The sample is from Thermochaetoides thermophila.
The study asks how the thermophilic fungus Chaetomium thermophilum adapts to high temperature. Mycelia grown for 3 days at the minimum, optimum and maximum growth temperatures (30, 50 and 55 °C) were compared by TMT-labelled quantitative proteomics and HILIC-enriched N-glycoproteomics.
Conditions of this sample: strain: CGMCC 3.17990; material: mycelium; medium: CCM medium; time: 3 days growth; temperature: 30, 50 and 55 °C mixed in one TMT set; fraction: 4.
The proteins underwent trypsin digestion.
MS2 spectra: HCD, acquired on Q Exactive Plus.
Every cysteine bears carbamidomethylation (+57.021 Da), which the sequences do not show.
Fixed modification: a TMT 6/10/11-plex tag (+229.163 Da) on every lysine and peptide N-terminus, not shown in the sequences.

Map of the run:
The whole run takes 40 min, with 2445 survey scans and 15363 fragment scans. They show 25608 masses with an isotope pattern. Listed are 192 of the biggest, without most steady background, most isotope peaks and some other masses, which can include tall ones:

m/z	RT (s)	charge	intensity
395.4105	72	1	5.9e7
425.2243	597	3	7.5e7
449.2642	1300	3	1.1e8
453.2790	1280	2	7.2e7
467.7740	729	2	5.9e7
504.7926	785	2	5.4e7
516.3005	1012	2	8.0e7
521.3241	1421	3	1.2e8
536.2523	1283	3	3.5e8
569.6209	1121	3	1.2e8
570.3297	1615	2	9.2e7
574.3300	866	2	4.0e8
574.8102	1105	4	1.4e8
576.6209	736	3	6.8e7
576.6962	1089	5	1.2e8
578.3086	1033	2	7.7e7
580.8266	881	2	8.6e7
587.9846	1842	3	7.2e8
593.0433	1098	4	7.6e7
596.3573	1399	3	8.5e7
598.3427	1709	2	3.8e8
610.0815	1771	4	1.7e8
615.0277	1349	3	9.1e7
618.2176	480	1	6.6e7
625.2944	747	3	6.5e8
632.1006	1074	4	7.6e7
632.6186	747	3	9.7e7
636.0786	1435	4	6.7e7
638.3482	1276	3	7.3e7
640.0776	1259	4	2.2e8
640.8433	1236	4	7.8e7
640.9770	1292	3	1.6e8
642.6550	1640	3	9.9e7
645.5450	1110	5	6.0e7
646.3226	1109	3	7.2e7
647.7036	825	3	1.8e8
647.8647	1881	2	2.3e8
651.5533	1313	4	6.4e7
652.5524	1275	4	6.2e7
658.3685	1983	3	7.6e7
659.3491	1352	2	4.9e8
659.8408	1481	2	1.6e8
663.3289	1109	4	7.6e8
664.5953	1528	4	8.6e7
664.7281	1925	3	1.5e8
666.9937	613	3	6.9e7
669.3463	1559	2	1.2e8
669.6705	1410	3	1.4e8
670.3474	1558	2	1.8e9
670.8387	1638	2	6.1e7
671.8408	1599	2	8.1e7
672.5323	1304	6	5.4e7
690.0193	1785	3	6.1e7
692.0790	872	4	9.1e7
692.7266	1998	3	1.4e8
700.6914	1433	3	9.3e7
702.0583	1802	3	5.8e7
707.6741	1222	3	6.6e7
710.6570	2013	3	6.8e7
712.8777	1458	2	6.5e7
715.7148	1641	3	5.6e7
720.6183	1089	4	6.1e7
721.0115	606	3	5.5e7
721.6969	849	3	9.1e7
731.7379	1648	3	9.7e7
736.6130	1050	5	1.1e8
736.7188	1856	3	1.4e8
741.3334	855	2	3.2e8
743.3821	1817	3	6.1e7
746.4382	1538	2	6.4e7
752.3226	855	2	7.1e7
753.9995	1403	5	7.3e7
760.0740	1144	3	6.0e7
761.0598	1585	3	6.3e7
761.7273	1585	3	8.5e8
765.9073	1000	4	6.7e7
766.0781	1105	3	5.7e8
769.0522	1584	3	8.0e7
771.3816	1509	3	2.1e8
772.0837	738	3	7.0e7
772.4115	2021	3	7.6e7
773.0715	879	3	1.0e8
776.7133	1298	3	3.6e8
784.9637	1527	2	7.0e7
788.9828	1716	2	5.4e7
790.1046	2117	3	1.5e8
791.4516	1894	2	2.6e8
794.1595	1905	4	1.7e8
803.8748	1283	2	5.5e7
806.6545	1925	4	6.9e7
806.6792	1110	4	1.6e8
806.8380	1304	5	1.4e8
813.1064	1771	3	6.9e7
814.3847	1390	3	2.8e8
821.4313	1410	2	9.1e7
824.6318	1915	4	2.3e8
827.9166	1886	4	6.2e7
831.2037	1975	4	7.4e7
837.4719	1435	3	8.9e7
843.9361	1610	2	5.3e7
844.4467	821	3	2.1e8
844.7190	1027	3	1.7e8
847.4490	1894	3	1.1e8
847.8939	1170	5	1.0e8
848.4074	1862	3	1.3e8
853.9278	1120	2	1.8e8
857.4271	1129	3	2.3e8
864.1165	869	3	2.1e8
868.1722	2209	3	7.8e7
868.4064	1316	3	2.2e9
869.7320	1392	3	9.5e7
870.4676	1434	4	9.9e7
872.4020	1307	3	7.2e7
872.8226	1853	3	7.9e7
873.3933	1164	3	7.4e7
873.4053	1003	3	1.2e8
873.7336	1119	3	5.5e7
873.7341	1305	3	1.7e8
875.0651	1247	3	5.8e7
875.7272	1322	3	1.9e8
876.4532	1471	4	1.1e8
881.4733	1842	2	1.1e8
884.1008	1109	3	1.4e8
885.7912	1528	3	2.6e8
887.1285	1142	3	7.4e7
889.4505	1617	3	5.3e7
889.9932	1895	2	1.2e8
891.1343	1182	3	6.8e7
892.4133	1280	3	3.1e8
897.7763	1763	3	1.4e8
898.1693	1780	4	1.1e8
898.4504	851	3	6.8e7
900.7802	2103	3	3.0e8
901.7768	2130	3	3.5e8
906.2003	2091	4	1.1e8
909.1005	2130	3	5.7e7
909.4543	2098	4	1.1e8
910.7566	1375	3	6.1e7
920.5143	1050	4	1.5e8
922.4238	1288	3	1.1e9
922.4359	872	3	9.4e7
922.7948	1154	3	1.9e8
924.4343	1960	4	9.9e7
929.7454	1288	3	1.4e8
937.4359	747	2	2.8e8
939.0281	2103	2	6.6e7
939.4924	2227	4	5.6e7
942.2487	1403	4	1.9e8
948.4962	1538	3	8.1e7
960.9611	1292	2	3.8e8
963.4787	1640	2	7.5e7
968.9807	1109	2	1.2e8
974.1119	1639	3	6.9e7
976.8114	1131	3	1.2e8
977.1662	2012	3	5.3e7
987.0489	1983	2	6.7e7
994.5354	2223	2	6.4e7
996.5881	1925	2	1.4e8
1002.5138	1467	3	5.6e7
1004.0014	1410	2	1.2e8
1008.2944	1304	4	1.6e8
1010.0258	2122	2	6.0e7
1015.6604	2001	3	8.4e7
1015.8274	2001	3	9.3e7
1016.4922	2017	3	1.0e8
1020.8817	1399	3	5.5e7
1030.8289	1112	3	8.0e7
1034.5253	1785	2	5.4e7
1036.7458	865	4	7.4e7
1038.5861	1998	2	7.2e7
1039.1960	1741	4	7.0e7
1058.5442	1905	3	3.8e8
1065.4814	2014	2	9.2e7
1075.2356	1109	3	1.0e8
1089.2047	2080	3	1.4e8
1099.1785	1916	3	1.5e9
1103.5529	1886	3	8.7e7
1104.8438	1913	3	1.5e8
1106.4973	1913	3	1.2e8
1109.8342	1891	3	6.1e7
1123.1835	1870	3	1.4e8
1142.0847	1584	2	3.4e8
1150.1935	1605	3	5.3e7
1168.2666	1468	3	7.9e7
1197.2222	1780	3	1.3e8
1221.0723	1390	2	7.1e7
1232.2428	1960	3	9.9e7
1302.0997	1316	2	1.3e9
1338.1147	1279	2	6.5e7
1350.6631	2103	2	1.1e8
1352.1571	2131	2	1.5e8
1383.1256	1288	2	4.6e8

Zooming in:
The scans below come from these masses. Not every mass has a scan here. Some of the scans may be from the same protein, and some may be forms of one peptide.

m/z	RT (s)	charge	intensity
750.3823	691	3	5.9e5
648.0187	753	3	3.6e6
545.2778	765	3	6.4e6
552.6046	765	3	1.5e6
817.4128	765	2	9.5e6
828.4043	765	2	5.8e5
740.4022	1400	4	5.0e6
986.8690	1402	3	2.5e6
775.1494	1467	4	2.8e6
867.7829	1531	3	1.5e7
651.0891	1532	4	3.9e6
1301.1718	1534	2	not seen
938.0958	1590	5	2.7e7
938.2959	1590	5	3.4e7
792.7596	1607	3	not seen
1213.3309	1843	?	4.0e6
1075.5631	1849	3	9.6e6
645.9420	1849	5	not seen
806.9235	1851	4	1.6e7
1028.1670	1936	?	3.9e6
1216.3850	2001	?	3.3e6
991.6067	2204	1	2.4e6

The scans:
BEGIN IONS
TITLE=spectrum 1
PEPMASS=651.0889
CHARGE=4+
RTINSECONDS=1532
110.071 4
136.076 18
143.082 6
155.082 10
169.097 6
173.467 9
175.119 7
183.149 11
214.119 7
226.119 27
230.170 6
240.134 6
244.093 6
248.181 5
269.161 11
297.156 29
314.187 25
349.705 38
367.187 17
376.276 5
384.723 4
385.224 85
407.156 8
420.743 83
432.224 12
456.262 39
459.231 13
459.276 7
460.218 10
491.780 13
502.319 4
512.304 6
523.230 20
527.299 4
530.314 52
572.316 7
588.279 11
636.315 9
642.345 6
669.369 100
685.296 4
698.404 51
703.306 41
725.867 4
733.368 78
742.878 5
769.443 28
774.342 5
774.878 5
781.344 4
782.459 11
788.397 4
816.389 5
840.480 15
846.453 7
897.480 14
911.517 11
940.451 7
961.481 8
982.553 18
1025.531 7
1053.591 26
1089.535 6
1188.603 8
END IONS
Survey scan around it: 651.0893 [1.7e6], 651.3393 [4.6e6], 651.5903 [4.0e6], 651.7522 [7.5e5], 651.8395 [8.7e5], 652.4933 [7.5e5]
Peak identities: 136.076 imm. Y, 175.119 y1, 214.119 internal-AAA, 226.119 internal-APG, 230.170 whole tag, 240.134 internal-APA, 297.156 internal-AAPG, 367.187 y6++, 407.156 internal-YQD, 459.231 y4-CH4SO, 459.276 b3, 460.218 internal-PGAAY, 502.319 a4, 512.304 b4-H2O, 523.230 y4, 530.314 b4, 572.316 y5-CH4SO, 588.279 internal-PGAAYQ, 636.315 y5, 669.369 y6-CH4SO, 698.404 b6, 733.368 y6, 742.878 y14-CH4SO++, 769.443 b7, 774.878 y14++, 782.459 y7-CH4SO, 840.480 b8, 846.453 y7, 897.480 y8-CH4SO, 911.517 b9, 961.481 y8, 982.553 b10, 1053.591 b11, 1089.535 y9, 1188.603 y10-CH4SO
Call: AASAPAAAAAAPGAAYQDIPISNM[+15.9949]R
Estimated confidence: near certain
Source protein: Dihydrolipoyllysine-residue acetyltransferase component of pyruvate dehydrogenase complex, mitochondrial (CTHT_0032020, G0S4X6, Chaetomium thermophilum)

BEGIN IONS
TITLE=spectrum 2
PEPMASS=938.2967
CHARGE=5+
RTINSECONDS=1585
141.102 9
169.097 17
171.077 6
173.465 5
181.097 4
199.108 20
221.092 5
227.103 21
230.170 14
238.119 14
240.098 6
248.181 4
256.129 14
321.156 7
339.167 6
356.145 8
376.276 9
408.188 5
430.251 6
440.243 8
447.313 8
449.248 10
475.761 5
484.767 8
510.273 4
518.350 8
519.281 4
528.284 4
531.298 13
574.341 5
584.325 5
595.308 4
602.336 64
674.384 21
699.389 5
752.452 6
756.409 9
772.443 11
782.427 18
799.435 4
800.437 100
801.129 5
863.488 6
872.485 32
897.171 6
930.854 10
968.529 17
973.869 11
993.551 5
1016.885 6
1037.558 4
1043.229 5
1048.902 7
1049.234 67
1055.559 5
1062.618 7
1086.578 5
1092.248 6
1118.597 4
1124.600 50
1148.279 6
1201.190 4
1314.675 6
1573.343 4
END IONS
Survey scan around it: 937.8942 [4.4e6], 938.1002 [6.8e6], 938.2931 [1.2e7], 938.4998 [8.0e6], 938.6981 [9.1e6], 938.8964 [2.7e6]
Peak identities: 141.102 internal-AP-CO, 169.097 internal-AP, 181.097 internal-PT-H2O, 199.108 internal-PT, 227.103 internal-PE, 230.170 whole tag, 238.119 internal-PAS-H2O, 256.129 internal-PAS, 356.145 internal-EPE, 376.276 y1, 430.251 b2, 447.313 y2, 518.350 y3, 531.298 b3, 574.341 a4, 584.325 b4-H2O, 602.336 b4, 674.384 y10++, 699.389 b5, 752.452 y5, 772.443 a6, 782.427 b6-H2O, 800.437 b6, 863.488 y20+++, 872.485 y14++, 897.171 y21+++, 930.854 y22+++, 968.529 b8, 973.869 y23+++, 993.551 y16++, 1016.885 y24+++, 1037.558 b9-H2O, 1049.234 y25+++, 1055.559 b9, 1062.618 y8, 1092.248 y26+++, 1124.600 y27+++, 1148.279 y28+++, 1314.675 b12, 1573.343 y25++
Call: AETAPTPASTSAPEPEETTSTGKLEPALDREPNVSFAAK with an M+2 precursor
Estimated confidence: near certain
Source protein: Dihydrolipoyllysine-residue acetyltransferase component of pyruvate dehydrogenase complex, mitochondrial (CTHT_0032020, G0S4X6, Chaetomium thermophilum)

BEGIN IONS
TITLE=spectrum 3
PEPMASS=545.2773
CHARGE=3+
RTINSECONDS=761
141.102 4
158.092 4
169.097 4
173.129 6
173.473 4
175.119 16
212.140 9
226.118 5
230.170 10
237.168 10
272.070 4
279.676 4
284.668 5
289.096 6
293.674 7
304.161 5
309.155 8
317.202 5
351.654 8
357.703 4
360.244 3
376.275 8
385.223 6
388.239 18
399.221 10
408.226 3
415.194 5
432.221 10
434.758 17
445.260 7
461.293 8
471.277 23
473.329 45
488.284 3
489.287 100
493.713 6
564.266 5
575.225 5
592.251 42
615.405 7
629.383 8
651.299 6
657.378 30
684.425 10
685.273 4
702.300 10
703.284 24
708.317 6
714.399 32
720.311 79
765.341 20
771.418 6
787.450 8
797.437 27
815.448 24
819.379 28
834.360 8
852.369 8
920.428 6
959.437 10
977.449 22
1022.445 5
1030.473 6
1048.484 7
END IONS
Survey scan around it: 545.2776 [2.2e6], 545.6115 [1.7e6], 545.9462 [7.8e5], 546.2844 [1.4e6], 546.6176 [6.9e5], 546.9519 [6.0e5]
Peak identities: 141.102 internal-PA-CO, 158.092 y1-NH3, 169.097 internal-PA, 175.119 y1, 226.118 internal-PAG, 230.170 whole tag, 289.096 internal-QC, 304.161 y2, 317.202 b1, 351.654 y5-H2O++, 360.244 a2, 388.239 b2, 415.194 y3-NH3, 432.221 y3, 461.293 a3, 471.277 b3-H2O, 489.287 b3, 564.266 y10-H2O++, 575.225 y4-NH3, 592.251 y4, 629.383 a5, 657.378 b5, 702.300 y5-H2O, 703.284 y5-NH3, 714.399 b6, 720.311 y5, 787.450 a7, 797.437 b7-H2O, 815.448 b7, 819.379 y6, 920.428 y7, 959.437 y8-H2O, 977.449 y8, 1030.473 y9-H2O, 1048.484 y9
Call: SATPAGTVQCQER
Estimated confidence: near certain
Source protein: mRNA export factor GLE2 (GLE2, G0SEA3, Chaetomium thermophilum)

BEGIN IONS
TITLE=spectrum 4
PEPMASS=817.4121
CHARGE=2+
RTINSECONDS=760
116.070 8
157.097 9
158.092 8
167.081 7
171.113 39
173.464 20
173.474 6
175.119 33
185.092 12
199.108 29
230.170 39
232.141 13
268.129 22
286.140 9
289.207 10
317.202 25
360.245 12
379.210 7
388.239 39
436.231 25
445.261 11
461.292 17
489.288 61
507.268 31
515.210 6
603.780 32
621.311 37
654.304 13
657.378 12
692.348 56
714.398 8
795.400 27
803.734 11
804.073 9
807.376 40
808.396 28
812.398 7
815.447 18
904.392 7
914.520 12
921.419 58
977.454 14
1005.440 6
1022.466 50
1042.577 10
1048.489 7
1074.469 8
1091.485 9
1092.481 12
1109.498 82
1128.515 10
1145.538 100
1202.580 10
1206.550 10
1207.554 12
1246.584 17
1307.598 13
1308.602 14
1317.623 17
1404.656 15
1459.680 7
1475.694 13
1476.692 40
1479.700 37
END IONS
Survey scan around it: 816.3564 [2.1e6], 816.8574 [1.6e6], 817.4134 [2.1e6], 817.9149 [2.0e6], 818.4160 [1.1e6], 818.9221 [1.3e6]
The same neutral mass as scan 3, in a different charge state and at about the same time. The peaks in common include that scan's b2, b3, b5, b6, b7, y1, y8 and y9.
Peak identities: 158.092 y1-NH3, 175.119 y1, 230.170 whole tag, 289.207 a1, 317.202 b1, 360.245 a2, 388.239 b2, 461.292 a3, 489.288 b3, 657.378 b5, 714.398 b6, 815.447 b7, 914.520 b8, 977.454 y8, 1042.577 b9, 1048.489 y9, 1128.515 y10-NH3, 1145.538 y10, 1246.584 y11, 1317.623 y12
Call: SATPAGTVQCQER
Estimated confidence: near certain
Source protein: mRNA export factor GLE2 (GLE2, G0SEA3, Chaetomium thermophilum)

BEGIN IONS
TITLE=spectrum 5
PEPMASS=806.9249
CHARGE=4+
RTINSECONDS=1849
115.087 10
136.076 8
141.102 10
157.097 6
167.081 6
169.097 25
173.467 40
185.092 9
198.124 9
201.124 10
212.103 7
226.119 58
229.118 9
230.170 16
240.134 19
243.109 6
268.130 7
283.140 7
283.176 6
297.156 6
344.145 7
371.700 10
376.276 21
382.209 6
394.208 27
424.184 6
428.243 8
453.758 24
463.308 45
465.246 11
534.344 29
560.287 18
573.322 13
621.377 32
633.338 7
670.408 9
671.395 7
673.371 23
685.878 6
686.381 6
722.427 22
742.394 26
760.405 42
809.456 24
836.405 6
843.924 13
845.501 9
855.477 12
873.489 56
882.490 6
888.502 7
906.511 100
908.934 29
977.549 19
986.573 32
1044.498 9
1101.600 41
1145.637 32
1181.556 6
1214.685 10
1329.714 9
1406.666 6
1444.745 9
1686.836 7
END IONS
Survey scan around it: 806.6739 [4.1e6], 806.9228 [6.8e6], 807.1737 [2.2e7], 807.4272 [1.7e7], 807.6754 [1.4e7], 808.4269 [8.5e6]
Peak identities: 141.102 internal-PA-CO, 157.097 internal-PS-CO, 167.081 internal-PS-H2O, 169.097 internal-PA, 185.092 internal-PS, 198.124 internal-QP-CO, 201.124 internal-LS, 226.119 internal-QP, 229.118 internal-ID, 230.170 whole tag, 240.134 internal-PAA, 243.109 internal-NQ, 297.156 internal-QPA, 344.145 internal-DLD, 376.276 y1, 394.208 internal-QPAP, 453.758 y7++, 463.308 y2, 465.246 internal-PQPAA, 534.344 y3, 560.287 b3, 573.322 y10++, 621.377 y4, 673.371 b4, 685.878 y12++, 686.381 y12++ 13C, 722.427 y5, 742.394 b5-H2O, 760.405 b5, 809.456 y6, 855.477 b6-H2O, 873.489 b6, 888.502 y7-H2O, 906.511 y7, 977.549 y8, 986.573 b7, 1101.600 b8, 1145.637 y10, 1214.685 b9, 1329.714 b10, 1444.745 b11, 1686.836 b13
Call: SNELSLIDLDDNQPAPQPAAPSTSASK
Estimated confidence: near certain
Source protein: Putative ADP-ribosylation factor-binding protein (CTHT_0017470, G0S2J7, Chaetomium thermophilum)

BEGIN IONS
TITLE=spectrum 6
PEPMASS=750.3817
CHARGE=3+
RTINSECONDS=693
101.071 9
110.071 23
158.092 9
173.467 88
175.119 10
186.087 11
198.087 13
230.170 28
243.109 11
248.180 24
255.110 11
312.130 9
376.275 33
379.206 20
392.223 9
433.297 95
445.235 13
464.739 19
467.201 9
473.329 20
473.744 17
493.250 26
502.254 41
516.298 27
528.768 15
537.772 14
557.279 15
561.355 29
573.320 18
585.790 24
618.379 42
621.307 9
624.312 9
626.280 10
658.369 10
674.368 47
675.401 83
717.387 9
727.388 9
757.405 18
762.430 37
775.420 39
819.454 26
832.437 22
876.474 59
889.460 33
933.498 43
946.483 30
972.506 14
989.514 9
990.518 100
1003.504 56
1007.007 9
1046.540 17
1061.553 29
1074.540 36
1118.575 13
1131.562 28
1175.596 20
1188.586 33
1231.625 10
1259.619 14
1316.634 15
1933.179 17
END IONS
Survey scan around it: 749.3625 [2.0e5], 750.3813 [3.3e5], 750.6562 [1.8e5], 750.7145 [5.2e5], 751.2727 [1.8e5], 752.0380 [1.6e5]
Peak identities: 101.071 imm. Q, 158.092 internal-GQ-CO, 186.087 internal-GQ, 230.170 whole tag, 243.109 internal-GGQ, 376.275 y1, 433.297 y2, 516.298 b4, 561.355 y3, 573.320 b5, 618.379 y4, 621.307 y23+++, 658.369 y5-NH3, 674.368 b6, 675.401 y5, 757.405 b7-H2O, 762.430 y6, 775.420 b7, 819.454 y7, 832.437 b8, 876.474 y8, 889.460 b9, 933.498 y9, 946.483 b10, 972.506 y10-H2O, 990.518 y10, 1003.504 b11, 1046.540 a12, 1061.553 y11, 1074.540 b12, 1118.575 y12, 1131.562 b13, 1175.596 y13, 1188.586 b14, 1231.625 a15, 1259.619 b15, 1316.634 b16
Call: GTGAGTTGGGGAGGAGGGGSGGQGK
Estimated confidence: near certain
Source protein: Uncharacterized protein (CTHT_0055610, G0SC21, Chaetomium thermophilum)

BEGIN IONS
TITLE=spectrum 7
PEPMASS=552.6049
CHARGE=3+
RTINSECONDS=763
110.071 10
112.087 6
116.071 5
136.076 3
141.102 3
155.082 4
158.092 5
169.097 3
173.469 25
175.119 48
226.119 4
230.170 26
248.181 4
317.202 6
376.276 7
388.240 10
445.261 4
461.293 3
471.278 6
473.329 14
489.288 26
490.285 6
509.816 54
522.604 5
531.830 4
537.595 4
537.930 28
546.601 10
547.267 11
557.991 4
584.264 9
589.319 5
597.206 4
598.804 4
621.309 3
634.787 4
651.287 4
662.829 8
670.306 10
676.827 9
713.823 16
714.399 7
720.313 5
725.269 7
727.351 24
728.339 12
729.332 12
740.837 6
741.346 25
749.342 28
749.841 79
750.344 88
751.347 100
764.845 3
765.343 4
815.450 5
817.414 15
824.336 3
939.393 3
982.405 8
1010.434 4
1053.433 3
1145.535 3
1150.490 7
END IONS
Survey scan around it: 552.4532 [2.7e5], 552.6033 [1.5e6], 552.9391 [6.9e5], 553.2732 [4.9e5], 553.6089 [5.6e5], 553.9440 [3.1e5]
Against scan 3, this peptide measures about 21.98 Da heavier. Recurring here: scan 3's b1, b2, b3, b6, b7 and y1.
Peak identities: 112.087 imm. R-NH3, 158.092 y1-NH3, 175.119 y1, 226.119 internal-PAG, 230.170 whole tag, 317.202 b1, 388.240 b2, 461.293 a3, 471.278 b3-H2O, 489.288 b3, 546.601 precursor-H2O+++, 584.264 y10++, 597.206 y4-NH3, 634.787 y11++, 670.306 y12++, 714.399 b6, 725.269 y5-NH3, 815.450 b7, 824.336 y6-NH3, 982.405 y8-NH3, 1053.433 y9-NH3, 1150.490 y10-NH3
Call: SATPAGTVQCQER and a sodium ion in place of a proton (+21.982 Da), position not fixed by the fragments
Estimated confidence: very likely
Source protein: mRNA export factor GLE2 (GLE2, G0SEA3, Chaetomium thermophilum)

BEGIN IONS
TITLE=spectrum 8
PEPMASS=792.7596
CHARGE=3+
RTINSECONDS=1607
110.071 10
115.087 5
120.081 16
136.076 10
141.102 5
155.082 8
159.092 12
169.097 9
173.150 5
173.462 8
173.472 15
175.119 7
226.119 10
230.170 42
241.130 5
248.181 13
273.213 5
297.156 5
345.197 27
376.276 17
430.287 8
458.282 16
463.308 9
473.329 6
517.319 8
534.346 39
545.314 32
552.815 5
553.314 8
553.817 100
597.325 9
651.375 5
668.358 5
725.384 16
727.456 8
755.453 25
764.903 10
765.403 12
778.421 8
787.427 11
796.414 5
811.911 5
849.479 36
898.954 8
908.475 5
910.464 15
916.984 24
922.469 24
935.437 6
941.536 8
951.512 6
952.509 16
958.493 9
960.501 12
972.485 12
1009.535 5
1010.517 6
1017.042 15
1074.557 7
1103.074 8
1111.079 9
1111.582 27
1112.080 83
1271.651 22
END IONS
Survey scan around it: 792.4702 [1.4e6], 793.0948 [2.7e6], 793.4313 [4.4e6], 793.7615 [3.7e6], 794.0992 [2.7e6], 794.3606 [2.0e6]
Peak identities: 159.092 imm. W, 230.170 whole tag, 345.197 b1, 376.276 y1, 430.287 a2, 458.282 b2, 463.308 y2, 517.319 a3, 534.346 y3, 545.314 b3, 552.815 y8++, 553.314 y8++ 13C, 727.456 a5, 755.453 b5, 764.903 b11++, 765.403 b11++ 13C, 941.536 b6, 1271.651 b9
Call: DLSPIWSQDTRPTN[+0.9840]ASK with an M+1 precursor
Estimated confidence: very likely
Source protein: Tyrosinase copper-binding domain-containing protein (CTHT_0047000, G0S9S6, Chaetomium thermophilum)

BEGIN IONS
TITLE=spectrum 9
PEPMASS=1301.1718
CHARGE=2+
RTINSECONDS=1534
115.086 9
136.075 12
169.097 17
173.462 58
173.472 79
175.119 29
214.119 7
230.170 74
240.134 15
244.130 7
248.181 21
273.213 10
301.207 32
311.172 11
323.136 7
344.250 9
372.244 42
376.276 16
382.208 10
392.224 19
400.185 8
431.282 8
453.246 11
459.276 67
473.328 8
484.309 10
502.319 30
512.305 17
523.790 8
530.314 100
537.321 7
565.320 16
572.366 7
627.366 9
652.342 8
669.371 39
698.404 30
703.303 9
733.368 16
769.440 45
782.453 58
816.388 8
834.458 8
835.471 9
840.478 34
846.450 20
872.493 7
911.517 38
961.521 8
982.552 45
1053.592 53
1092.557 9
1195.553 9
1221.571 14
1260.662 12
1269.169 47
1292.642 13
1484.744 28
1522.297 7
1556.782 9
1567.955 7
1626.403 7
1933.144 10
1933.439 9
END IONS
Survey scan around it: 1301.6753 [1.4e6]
Same neutral mass as scan 1, at another charge and at about the same time. The peaks in common include scan 1's b7, b8, b9, b10, b11, y1, y6 and y7.
Peak identities: 136.075 imm. Y, 169.097 internal-AP, 175.119 y1, 214.119 internal-AAA, 230.170 whole tag, 240.134 internal-APA, 273.213 a1, 301.207 b1, 311.172 internal-APAA, 344.250 a2, 372.244 b2, 382.208 internal-PAAAA, 431.282 a3, 453.246 internal-PAAAAA, 459.276 b3, 502.319 a4, 512.305 b4-H2O, 530.314 b4, 627.366 b5, 669.371 y6-CH4SO, 698.404 b6, 733.368 y6, 769.440 b7, 782.453 y7-CH4SO, 840.478 b8, 846.450 y7, 911.517 b9, 982.552 b10, 1053.592 b11, 1269.169 precursor-CH4SO++, 1484.744 y14-CH4SO
Call: AASAPAAAAAAPGAAYQDIPISNM[+15.9949]R
Estimated confidence: near certain
Source protein: Dihydrolipoyllysine-residue acetyltransferase component of pyruvate dehydrogenase complex, mitochondrial (CTHT_0032020, G0S4X6, Chaetomium thermophilum)

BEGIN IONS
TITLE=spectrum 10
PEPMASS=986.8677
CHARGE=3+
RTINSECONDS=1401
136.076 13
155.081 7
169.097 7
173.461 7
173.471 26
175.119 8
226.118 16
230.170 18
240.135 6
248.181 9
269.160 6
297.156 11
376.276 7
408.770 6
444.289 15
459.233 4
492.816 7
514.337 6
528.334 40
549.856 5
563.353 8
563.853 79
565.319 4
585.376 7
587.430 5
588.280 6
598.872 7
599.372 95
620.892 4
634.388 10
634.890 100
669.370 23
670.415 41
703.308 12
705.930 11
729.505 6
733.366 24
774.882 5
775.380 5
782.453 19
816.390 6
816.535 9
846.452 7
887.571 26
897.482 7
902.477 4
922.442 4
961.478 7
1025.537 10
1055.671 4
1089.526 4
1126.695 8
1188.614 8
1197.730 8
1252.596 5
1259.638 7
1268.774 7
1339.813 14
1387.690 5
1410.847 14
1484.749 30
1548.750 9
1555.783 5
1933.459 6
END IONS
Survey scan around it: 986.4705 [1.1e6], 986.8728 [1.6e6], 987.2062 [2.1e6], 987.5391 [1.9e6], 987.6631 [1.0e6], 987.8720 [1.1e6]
Against scan 9, the neutral mass is about 357.25 Da heavier. Shared peaks include scan 9's y1, y6 and y7. Shifted by that mass: scan 9's b2 to 729.505 (b3 here), b3 to 816.535 (b4 here), b4 to 887.571 (b5 here), b6 to 1055.671 (b7 here), b7 to 1126.695 (b8 here).
Peak identities: 136.076 imm. Y, 155.081 internal-PG, 169.097 internal-AP, 175.119 y1, 226.118 internal-APG, 230.170 whole tag, 240.135 internal-APA, 297.156 internal-AAPG, 408.770 b4++, 444.289 b5++, 459.233 y4-CH4SO, 492.816 b6++, 528.334 b7++, 563.853 b8++, 587.430 b1, 588.280 internal-PGAAYQ, 599.372 b9++, 634.890 b10++, 669.370 y6-CH4SO, 670.415 b11++, 705.930 b12++, 729.505 b3, 733.366 y6, 774.882 y14++, 775.380 y14++ 13C, 782.453 y7-CH4SO, 816.535 b4, 846.452 y7, 887.571 b5, 897.482 y8-CH4SO, 961.478 y8, 1025.537 y9-CH4SO, 1055.671 b7, 1089.526 y9, 1126.695 b8, 1197.730 b9, 1252.596 y10, 1259.638 y11-CH4SO, 1268.774 b10, 1339.813 b11, 1387.690 y13-CH4SO, 1410.847 b12, 1484.749 y14-CH4SO, 1548.750 y14, 1555.783 y15-CH4SO
Call: KAASAPAAAAAAPGAAYQDIPISNM[+15.9949]R
Estimated confidence: near certain
Source protein: Dihydrolipoyllysine-residue acetyltransferase component of pyruvate dehydrogenase complex, mitochondrial (CTHT_0032020, G0S4X6, Chaetomium thermophilum)

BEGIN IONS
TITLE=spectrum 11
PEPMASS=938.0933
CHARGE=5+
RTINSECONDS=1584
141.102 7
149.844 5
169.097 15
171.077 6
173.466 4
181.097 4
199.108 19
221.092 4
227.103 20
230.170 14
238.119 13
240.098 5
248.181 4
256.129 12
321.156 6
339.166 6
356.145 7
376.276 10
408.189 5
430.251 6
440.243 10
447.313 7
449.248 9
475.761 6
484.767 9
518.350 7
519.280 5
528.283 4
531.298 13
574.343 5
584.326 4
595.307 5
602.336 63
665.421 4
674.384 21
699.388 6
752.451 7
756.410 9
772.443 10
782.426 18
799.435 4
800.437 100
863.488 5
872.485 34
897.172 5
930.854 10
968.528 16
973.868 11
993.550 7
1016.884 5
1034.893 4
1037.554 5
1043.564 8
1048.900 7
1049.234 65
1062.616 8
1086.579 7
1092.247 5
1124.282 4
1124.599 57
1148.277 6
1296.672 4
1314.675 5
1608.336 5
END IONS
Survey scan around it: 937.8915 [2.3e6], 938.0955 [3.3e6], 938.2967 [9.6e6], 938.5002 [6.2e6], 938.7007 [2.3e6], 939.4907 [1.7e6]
Peak identities: 141.102 internal-AP-CO, 169.097 internal-AP, 181.097 internal-PT-H2O, 199.108 internal-PT, 227.103 internal-PE, 230.170 whole tag, 238.119 internal-PAS-H2O, 256.129 internal-PAS, 356.145 internal-EPE, 376.276 y1, 430.251 b2, 447.313 y2, 518.350 y3, 531.298 b3, 574.343 a4, 584.326 b4-H2O, 602.336 b4, 665.421 y4, 674.384 y10++, 699.388 b5, 752.451 y5, 772.443 a6, 782.426 b6-H2O, 800.437 b6, 863.488 y20+++, 872.485 y14++, 897.172 y21+++, 930.854 y22+++, 968.528 b8, 973.868 y23+++, 993.550 y16++, 1016.884 y24+++, 1037.554 b9-H2O, 1049.234 y25+++, 1062.616 y8, 1092.247 y26+++, 1124.599 y27+++, 1148.277 y28+++, 1296.672 b12-H2O, 1314.675 b12
Call: AETAPTPASTSAPEPEETTSTGKLEPALDREPNVSFAAK with an M+1 precursor
Estimated confidence: near certain
Source protein: Dihydrolipoyllysine-residue acetyltransferase component of pyruvate dehydrogenase complex, mitochondrial (CTHT_0032020, G0S4X6, Chaetomium thermophilum)

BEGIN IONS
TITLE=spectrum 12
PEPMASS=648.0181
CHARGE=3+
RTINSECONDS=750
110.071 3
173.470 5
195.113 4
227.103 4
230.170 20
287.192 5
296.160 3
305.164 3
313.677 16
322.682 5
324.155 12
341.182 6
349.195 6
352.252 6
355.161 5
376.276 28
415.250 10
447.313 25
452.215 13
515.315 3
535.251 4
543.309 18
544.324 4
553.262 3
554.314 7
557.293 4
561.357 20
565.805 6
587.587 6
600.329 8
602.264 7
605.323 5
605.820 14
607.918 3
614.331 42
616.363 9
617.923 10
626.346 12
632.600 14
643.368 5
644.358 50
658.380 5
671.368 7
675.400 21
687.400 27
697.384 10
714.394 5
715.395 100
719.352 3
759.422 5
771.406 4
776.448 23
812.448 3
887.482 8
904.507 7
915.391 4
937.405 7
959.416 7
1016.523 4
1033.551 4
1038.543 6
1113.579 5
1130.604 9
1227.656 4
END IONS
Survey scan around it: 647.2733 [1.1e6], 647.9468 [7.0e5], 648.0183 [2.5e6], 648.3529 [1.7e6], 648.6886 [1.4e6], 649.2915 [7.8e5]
Peak identities: 195.113 internal-PP, 227.103 internal-PE, 230.170 whole tag, 287.192 b1, 324.155 internal-PPE, 355.161 internal-PEQ, 376.276 y1, 415.250 b2, 447.313 y2, 452.215 internal-PPEQ, 515.315 a3, 543.309 b3, 544.324 y3-NH3, 553.262 internal-PPEQT, 557.293 y8-NH3++, 561.357 y3, 565.805 y8++, 605.323 y9-H2O++, 605.820 y9-NH3++, 614.331 y9++, 616.363 a4, 626.346 b4-H2O, 644.358 b4, 658.380 y4-NH3, 675.400 y4, 687.400 a5, 697.384 b5-H2O, 715.395 b5, 759.422 y5-NH3, 776.448 y5, 812.448 b6, 887.482 y6-NH3, 904.507 y6, 1016.523 y7-NH3, 1033.551 y7, 1038.543 b8, 1113.579 y8-NH3, 1130.604 y8, 1227.656 y9
Call: GQQTAPPEQTNNAK
Estimated confidence: near certain
Source protein: RING-type E3 ubiquitin transferase (CTHT_0000320, G0RXT5, Chaetomium thermophilum)

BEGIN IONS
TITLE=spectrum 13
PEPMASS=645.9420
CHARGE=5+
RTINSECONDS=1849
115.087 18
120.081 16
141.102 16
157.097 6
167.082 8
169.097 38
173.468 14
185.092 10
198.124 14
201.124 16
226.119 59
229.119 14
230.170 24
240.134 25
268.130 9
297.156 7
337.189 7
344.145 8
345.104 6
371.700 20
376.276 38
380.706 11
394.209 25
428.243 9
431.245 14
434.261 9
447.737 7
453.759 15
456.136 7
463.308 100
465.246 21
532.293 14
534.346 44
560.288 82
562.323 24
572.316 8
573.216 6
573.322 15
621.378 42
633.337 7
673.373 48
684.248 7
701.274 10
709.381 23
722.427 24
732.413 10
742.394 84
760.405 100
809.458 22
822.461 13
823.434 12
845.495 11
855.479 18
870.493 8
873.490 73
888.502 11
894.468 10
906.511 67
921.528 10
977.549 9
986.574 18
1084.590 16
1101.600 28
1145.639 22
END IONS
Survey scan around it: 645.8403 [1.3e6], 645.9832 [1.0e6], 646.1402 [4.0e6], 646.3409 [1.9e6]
Peak identities: 141.102 internal-PA-CO, 157.097 internal-PS-CO, 167.082 internal-PS-H2O, 169.097 internal-PA, 185.092 internal-PS, 198.124 internal-QP-CO, 201.124 internal-LS, 226.119 internal-QP, 229.119 internal-ID, 230.170 whole tag, 240.134 internal-PAA, 297.156 internal-QPA, 337.189 internal-PAAP, 344.145 internal-DLD, 345.104 internal-DDN, 376.276 y1, 394.209 internal-QPAP, 431.245 b2, 453.759 y7++, 463.308 y2, 465.246 internal-PQPAA, 532.293 a3, 534.346 y3, 560.288 b3, 573.322 y10++, 621.378 y4, 673.373 b4, 722.427 y5, 732.413 a5, 742.394 b5-H2O, 760.405 b5, 809.458 y6, 845.495 a6, 855.479 b6-H2O, 873.490 b6, 888.502 y7-H2O, 906.511 y7, 977.549 y8, 986.574 b7, 1101.600 b8, 1145.639 y10
Call: SNELSLIDLDDNQPAPQPAAPSTSASK with an M+1 precursor
Estimated confidence: very likely
Source protein: Putative ADP-ribosylation factor-binding protein (CTHT_0017470, G0S2J7, Chaetomium thermophilum)

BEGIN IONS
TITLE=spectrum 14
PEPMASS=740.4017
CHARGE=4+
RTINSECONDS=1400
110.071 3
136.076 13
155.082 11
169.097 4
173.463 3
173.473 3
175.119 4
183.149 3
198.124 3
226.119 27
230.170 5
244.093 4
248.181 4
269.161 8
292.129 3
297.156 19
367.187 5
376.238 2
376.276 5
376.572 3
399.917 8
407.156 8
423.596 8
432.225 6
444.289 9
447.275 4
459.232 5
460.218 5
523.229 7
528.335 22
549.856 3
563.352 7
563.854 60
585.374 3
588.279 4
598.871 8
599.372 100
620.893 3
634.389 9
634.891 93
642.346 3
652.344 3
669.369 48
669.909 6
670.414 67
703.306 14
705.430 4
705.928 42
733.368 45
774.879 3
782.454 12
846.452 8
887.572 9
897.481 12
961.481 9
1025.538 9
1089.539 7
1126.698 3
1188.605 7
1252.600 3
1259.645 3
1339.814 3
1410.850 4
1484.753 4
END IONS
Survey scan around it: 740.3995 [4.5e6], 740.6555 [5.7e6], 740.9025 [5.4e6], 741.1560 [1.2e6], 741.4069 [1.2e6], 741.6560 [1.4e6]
The same neutral mass as scan 10, in a different charge state and at about the same time. Recurring here: that scan's b12++, y1, y6, y7, y8, y9, y10 and y14++.
Peak identities: 136.076 imm. Y, 155.082 internal-PG, 169.097 internal-AP, 175.119 y1, 226.119 internal-APG, 230.170 whole tag, 244.093 internal-QD, 292.129 internal-YQ, 297.156 internal-AAPG, 367.187 y6++, 407.156 internal-YQD, 444.289 b5++, 459.232 y4-CH4SO, 460.218 internal-PGAAY, 523.229 y4, 528.335 b7++, 563.854 b8++, 588.279 internal-PGAAYQ, 599.372 b9++, 634.891 b10++, 669.369 y6-CH4SO, 670.414 b11++, 705.928 b12++, 733.368 y6, 774.879 y14++, 782.454 y7-CH4SO, 846.452 y7, 887.572 b5, 897.481 y8-CH4SO, 961.481 y8, 1025.538 y9-CH4SO, 1089.539 y9, 1126.698 b8, 1188.605 y10-CH4SO, 1252.600 y10, 1259.645 y11-CH4SO, 1339.814 b11, 1410.850 b12, 1484.753 y14-CH4SO
Call: KAASAPAAAAAAPGAAYQDIPISNM[+15.9949]R
Estimated confidence: near certain
Source protein: Dihydrolipoyllysine-residue acetyltransferase component of pyruvate dehydrogenase complex, mitochondrial (CTHT_0032020, G0S4X6, Chaetomium thermophilum)

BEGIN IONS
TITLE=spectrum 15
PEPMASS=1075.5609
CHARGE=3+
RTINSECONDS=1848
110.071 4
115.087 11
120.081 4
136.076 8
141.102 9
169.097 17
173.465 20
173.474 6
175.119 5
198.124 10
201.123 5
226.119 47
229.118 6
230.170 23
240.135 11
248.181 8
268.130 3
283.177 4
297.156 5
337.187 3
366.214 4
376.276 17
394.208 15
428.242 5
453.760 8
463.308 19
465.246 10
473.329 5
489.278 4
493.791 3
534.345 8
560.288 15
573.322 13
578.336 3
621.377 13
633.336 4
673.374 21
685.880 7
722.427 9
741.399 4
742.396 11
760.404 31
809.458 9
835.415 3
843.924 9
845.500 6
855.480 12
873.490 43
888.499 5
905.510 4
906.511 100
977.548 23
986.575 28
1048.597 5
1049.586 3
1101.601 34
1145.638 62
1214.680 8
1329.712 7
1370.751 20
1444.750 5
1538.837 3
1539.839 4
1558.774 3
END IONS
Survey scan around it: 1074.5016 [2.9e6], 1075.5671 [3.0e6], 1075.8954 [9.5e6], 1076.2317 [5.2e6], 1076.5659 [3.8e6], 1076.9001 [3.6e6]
The same neutral mass as scan 5, in a different charge state and at about the same time. Recurring here: scan 5's y5, y6, y7, y7++, y8, y10, y10++ and y12++.
Peak identities: 141.102 internal-PA-CO, 169.097 internal-PA, 198.124 internal-QP-CO, 201.123 internal-LS, 226.119 internal-QP, 229.118 internal-ID, 230.170 whole tag, 240.135 internal-PAA, 297.156 internal-QPA, 337.187 internal-PAAP, 376.276 y1, 394.208 internal-QPAP, 453.760 y7++, 463.308 y2, 465.246 internal-PQPAA, 489.278 y8++, 534.345 y3, 560.288 b3, 573.322 y10++, 621.377 y4, 673.374 b4, 685.880 y12++, 722.427 y5, 742.396 b5-H2O, 760.404 b5, 809.458 y6, 845.500 a6, 855.480 b6-H2O, 873.490 b6, 888.499 y7-H2O, 906.511 y7, 977.548 y8, 986.575 b7, 1101.601 b8, 1145.638 y10, 1214.680 b9, 1329.712 b10, 1370.751 y12, 1444.750 b11, 1538.837 y14, 1539.839 y14 13C, 1558.774 b12
Call: SNELSLIDLDDNQPAPQPAAPSTSASK
Estimated confidence: near certain
Source protein: Putative ADP-ribosylation factor-binding protein (CTHT_0017470, G0S2J7, Chaetomium thermophilum)

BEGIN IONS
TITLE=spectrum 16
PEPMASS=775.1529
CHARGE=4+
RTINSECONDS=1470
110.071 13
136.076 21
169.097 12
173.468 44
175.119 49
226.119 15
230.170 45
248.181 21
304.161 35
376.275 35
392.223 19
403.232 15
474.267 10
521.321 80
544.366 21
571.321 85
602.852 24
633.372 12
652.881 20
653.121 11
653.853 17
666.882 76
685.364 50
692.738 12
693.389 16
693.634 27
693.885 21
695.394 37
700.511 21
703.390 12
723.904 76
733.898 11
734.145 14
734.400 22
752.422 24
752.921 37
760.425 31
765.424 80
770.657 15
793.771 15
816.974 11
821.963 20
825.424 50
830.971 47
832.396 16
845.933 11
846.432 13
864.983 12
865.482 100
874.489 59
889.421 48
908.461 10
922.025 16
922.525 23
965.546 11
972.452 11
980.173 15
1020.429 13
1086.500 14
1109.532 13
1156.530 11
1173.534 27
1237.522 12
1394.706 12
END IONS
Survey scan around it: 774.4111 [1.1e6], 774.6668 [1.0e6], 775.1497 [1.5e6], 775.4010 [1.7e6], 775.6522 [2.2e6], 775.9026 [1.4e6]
Peak identities: 136.076 imm. Y, 169.097 internal-PA, 175.119 y1, 230.170 whole tag, 304.161 y2, 403.232 y3, 474.267 y4, 521.321 b5++, 571.321 y5, 602.852 b6++, 666.882 b7++, 685.364 y6, 695.394 b8++, 700.511 b2, 723.904 b9++, 765.424 b10-H2O++, 821.963 b11-H2O++, 825.424 y8-CH4SO, 830.971 b11++, 832.396 y7, 865.482 b12-H2O++, 874.489 b12++, 889.421 y8, 922.025 b13-H2O++, 922.525 b13-H2O++ 13C, 965.546 b14-H2O++, 972.452 y9-CH4SO, 1086.500 y20++, 1173.534 y11-CH4SO, 1237.522 y11
Call: LKPEDYQGGTISISNM[+15.9949]GM[+15.9949]NPAVER
Estimated confidence: very likely
Source protein: Dihydrolipoyllysine-residue acetyltransferase component of pyruvate dehydrogenase complex, mitochondrial (CTHT_0032020, G0S4X6, Chaetomium thermophilum)

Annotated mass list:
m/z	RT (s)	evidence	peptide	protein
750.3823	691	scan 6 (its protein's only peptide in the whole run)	GTGAGTTGGGGAGGAGGGGSGGQGK	Uncharacterized protein (G0SC21) (rests on one peptide)
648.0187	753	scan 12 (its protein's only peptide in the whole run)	GQQTAPPEQTNNAK	RING-type E3 ubiquitin transferase (G0RXT5) (rests on one peptide)
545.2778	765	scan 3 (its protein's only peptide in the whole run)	SATPAGTVQCQER	GLE2 (rests on one peptide)
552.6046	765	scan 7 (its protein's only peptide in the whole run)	SATPAGTVQCQER and a sodium ion in place of a proton (+21.982 Da), position not fixed by the fragments	GLE2 (rests on one peptide)
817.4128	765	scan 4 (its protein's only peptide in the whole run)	SATPAGTVQCQER	GLE2 (rests on one peptide)
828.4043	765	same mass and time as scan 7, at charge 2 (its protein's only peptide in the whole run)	SATPAGTVQCQER + a sodium ion in place of a proton (+21.982 Da) (site open)	GLE2 (rests on one peptide)
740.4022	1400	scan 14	KAASAPAAAAAAPGAAYQDIPISNM[+15.9949]R	CTHT_0032020
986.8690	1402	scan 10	KAASAPAAAAAAPGAAYQDIPISNM[+15.9949]R	CTHT_0032020
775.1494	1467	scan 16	LKPEDYQGGTISISNM[+15.9949]GM[+15.9949]NPAVER	CTHT_0032020
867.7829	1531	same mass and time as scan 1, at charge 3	AASAPAAAAAAPGAAYQDIPISNM[+15.9949]R	CTHT_0032020
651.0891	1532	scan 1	AASAPAAAAAAPGAAYQDIPISNM[+15.9949]R	CTHT_0032020
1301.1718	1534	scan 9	AASAPAAAAAAPGAAYQDIPISNM[+15.9949]R	CTHT_0032020
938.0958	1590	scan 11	AETAPTPASTSAPEPEETTSTGKLEPALDREPNVSFAAK with an M+1 precursor	CTHT_0032020
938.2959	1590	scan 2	AETAPTPASTSAPEPEETTSTGKLEPALDREPNVSFAAK with an M+2 precursor	CTHT_0032020
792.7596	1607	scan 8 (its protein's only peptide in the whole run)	DLSPIWSQDTRPTN[+0.9840]ASK with an M+1 precursor	Tyrosinase copper-binding domain-containing protein (G0S9S6) (rests on one peptide)
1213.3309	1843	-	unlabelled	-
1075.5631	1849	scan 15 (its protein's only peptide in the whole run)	SNELSLIDLDDNQPAPQPAAPSTSASK	Putative ADP-ribosylation factor-binding protein (G0S2J7) (rests on one peptide)
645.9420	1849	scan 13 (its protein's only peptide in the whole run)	SNELSLIDLDDNQPAPQPAAPSTSASK with an M+1 precursor	Putative ADP-ribosylation factor-binding protein (G0S2J7) (rests on one peptide)
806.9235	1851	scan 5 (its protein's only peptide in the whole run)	SNELSLIDLDDNQPAPQPAAPSTSASK	Putative ADP-ribosylation factor-binding protein (G0S2J7) (rests on one peptide)
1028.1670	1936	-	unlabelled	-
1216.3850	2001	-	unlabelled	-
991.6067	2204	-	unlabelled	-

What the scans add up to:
- Scans 1, 2, 9, 10, 11, 14 and 16: 4 peptides of Dihydrolipoyllysine-residue acetyltransferase component of pyruvate dehydrogenase complex, mitochondrial (CTHT_0032020, G0S4X6, Chaetomium thermophilum). These scans cover residues 145-183, 212-237 and 361-384 of its 459 residues.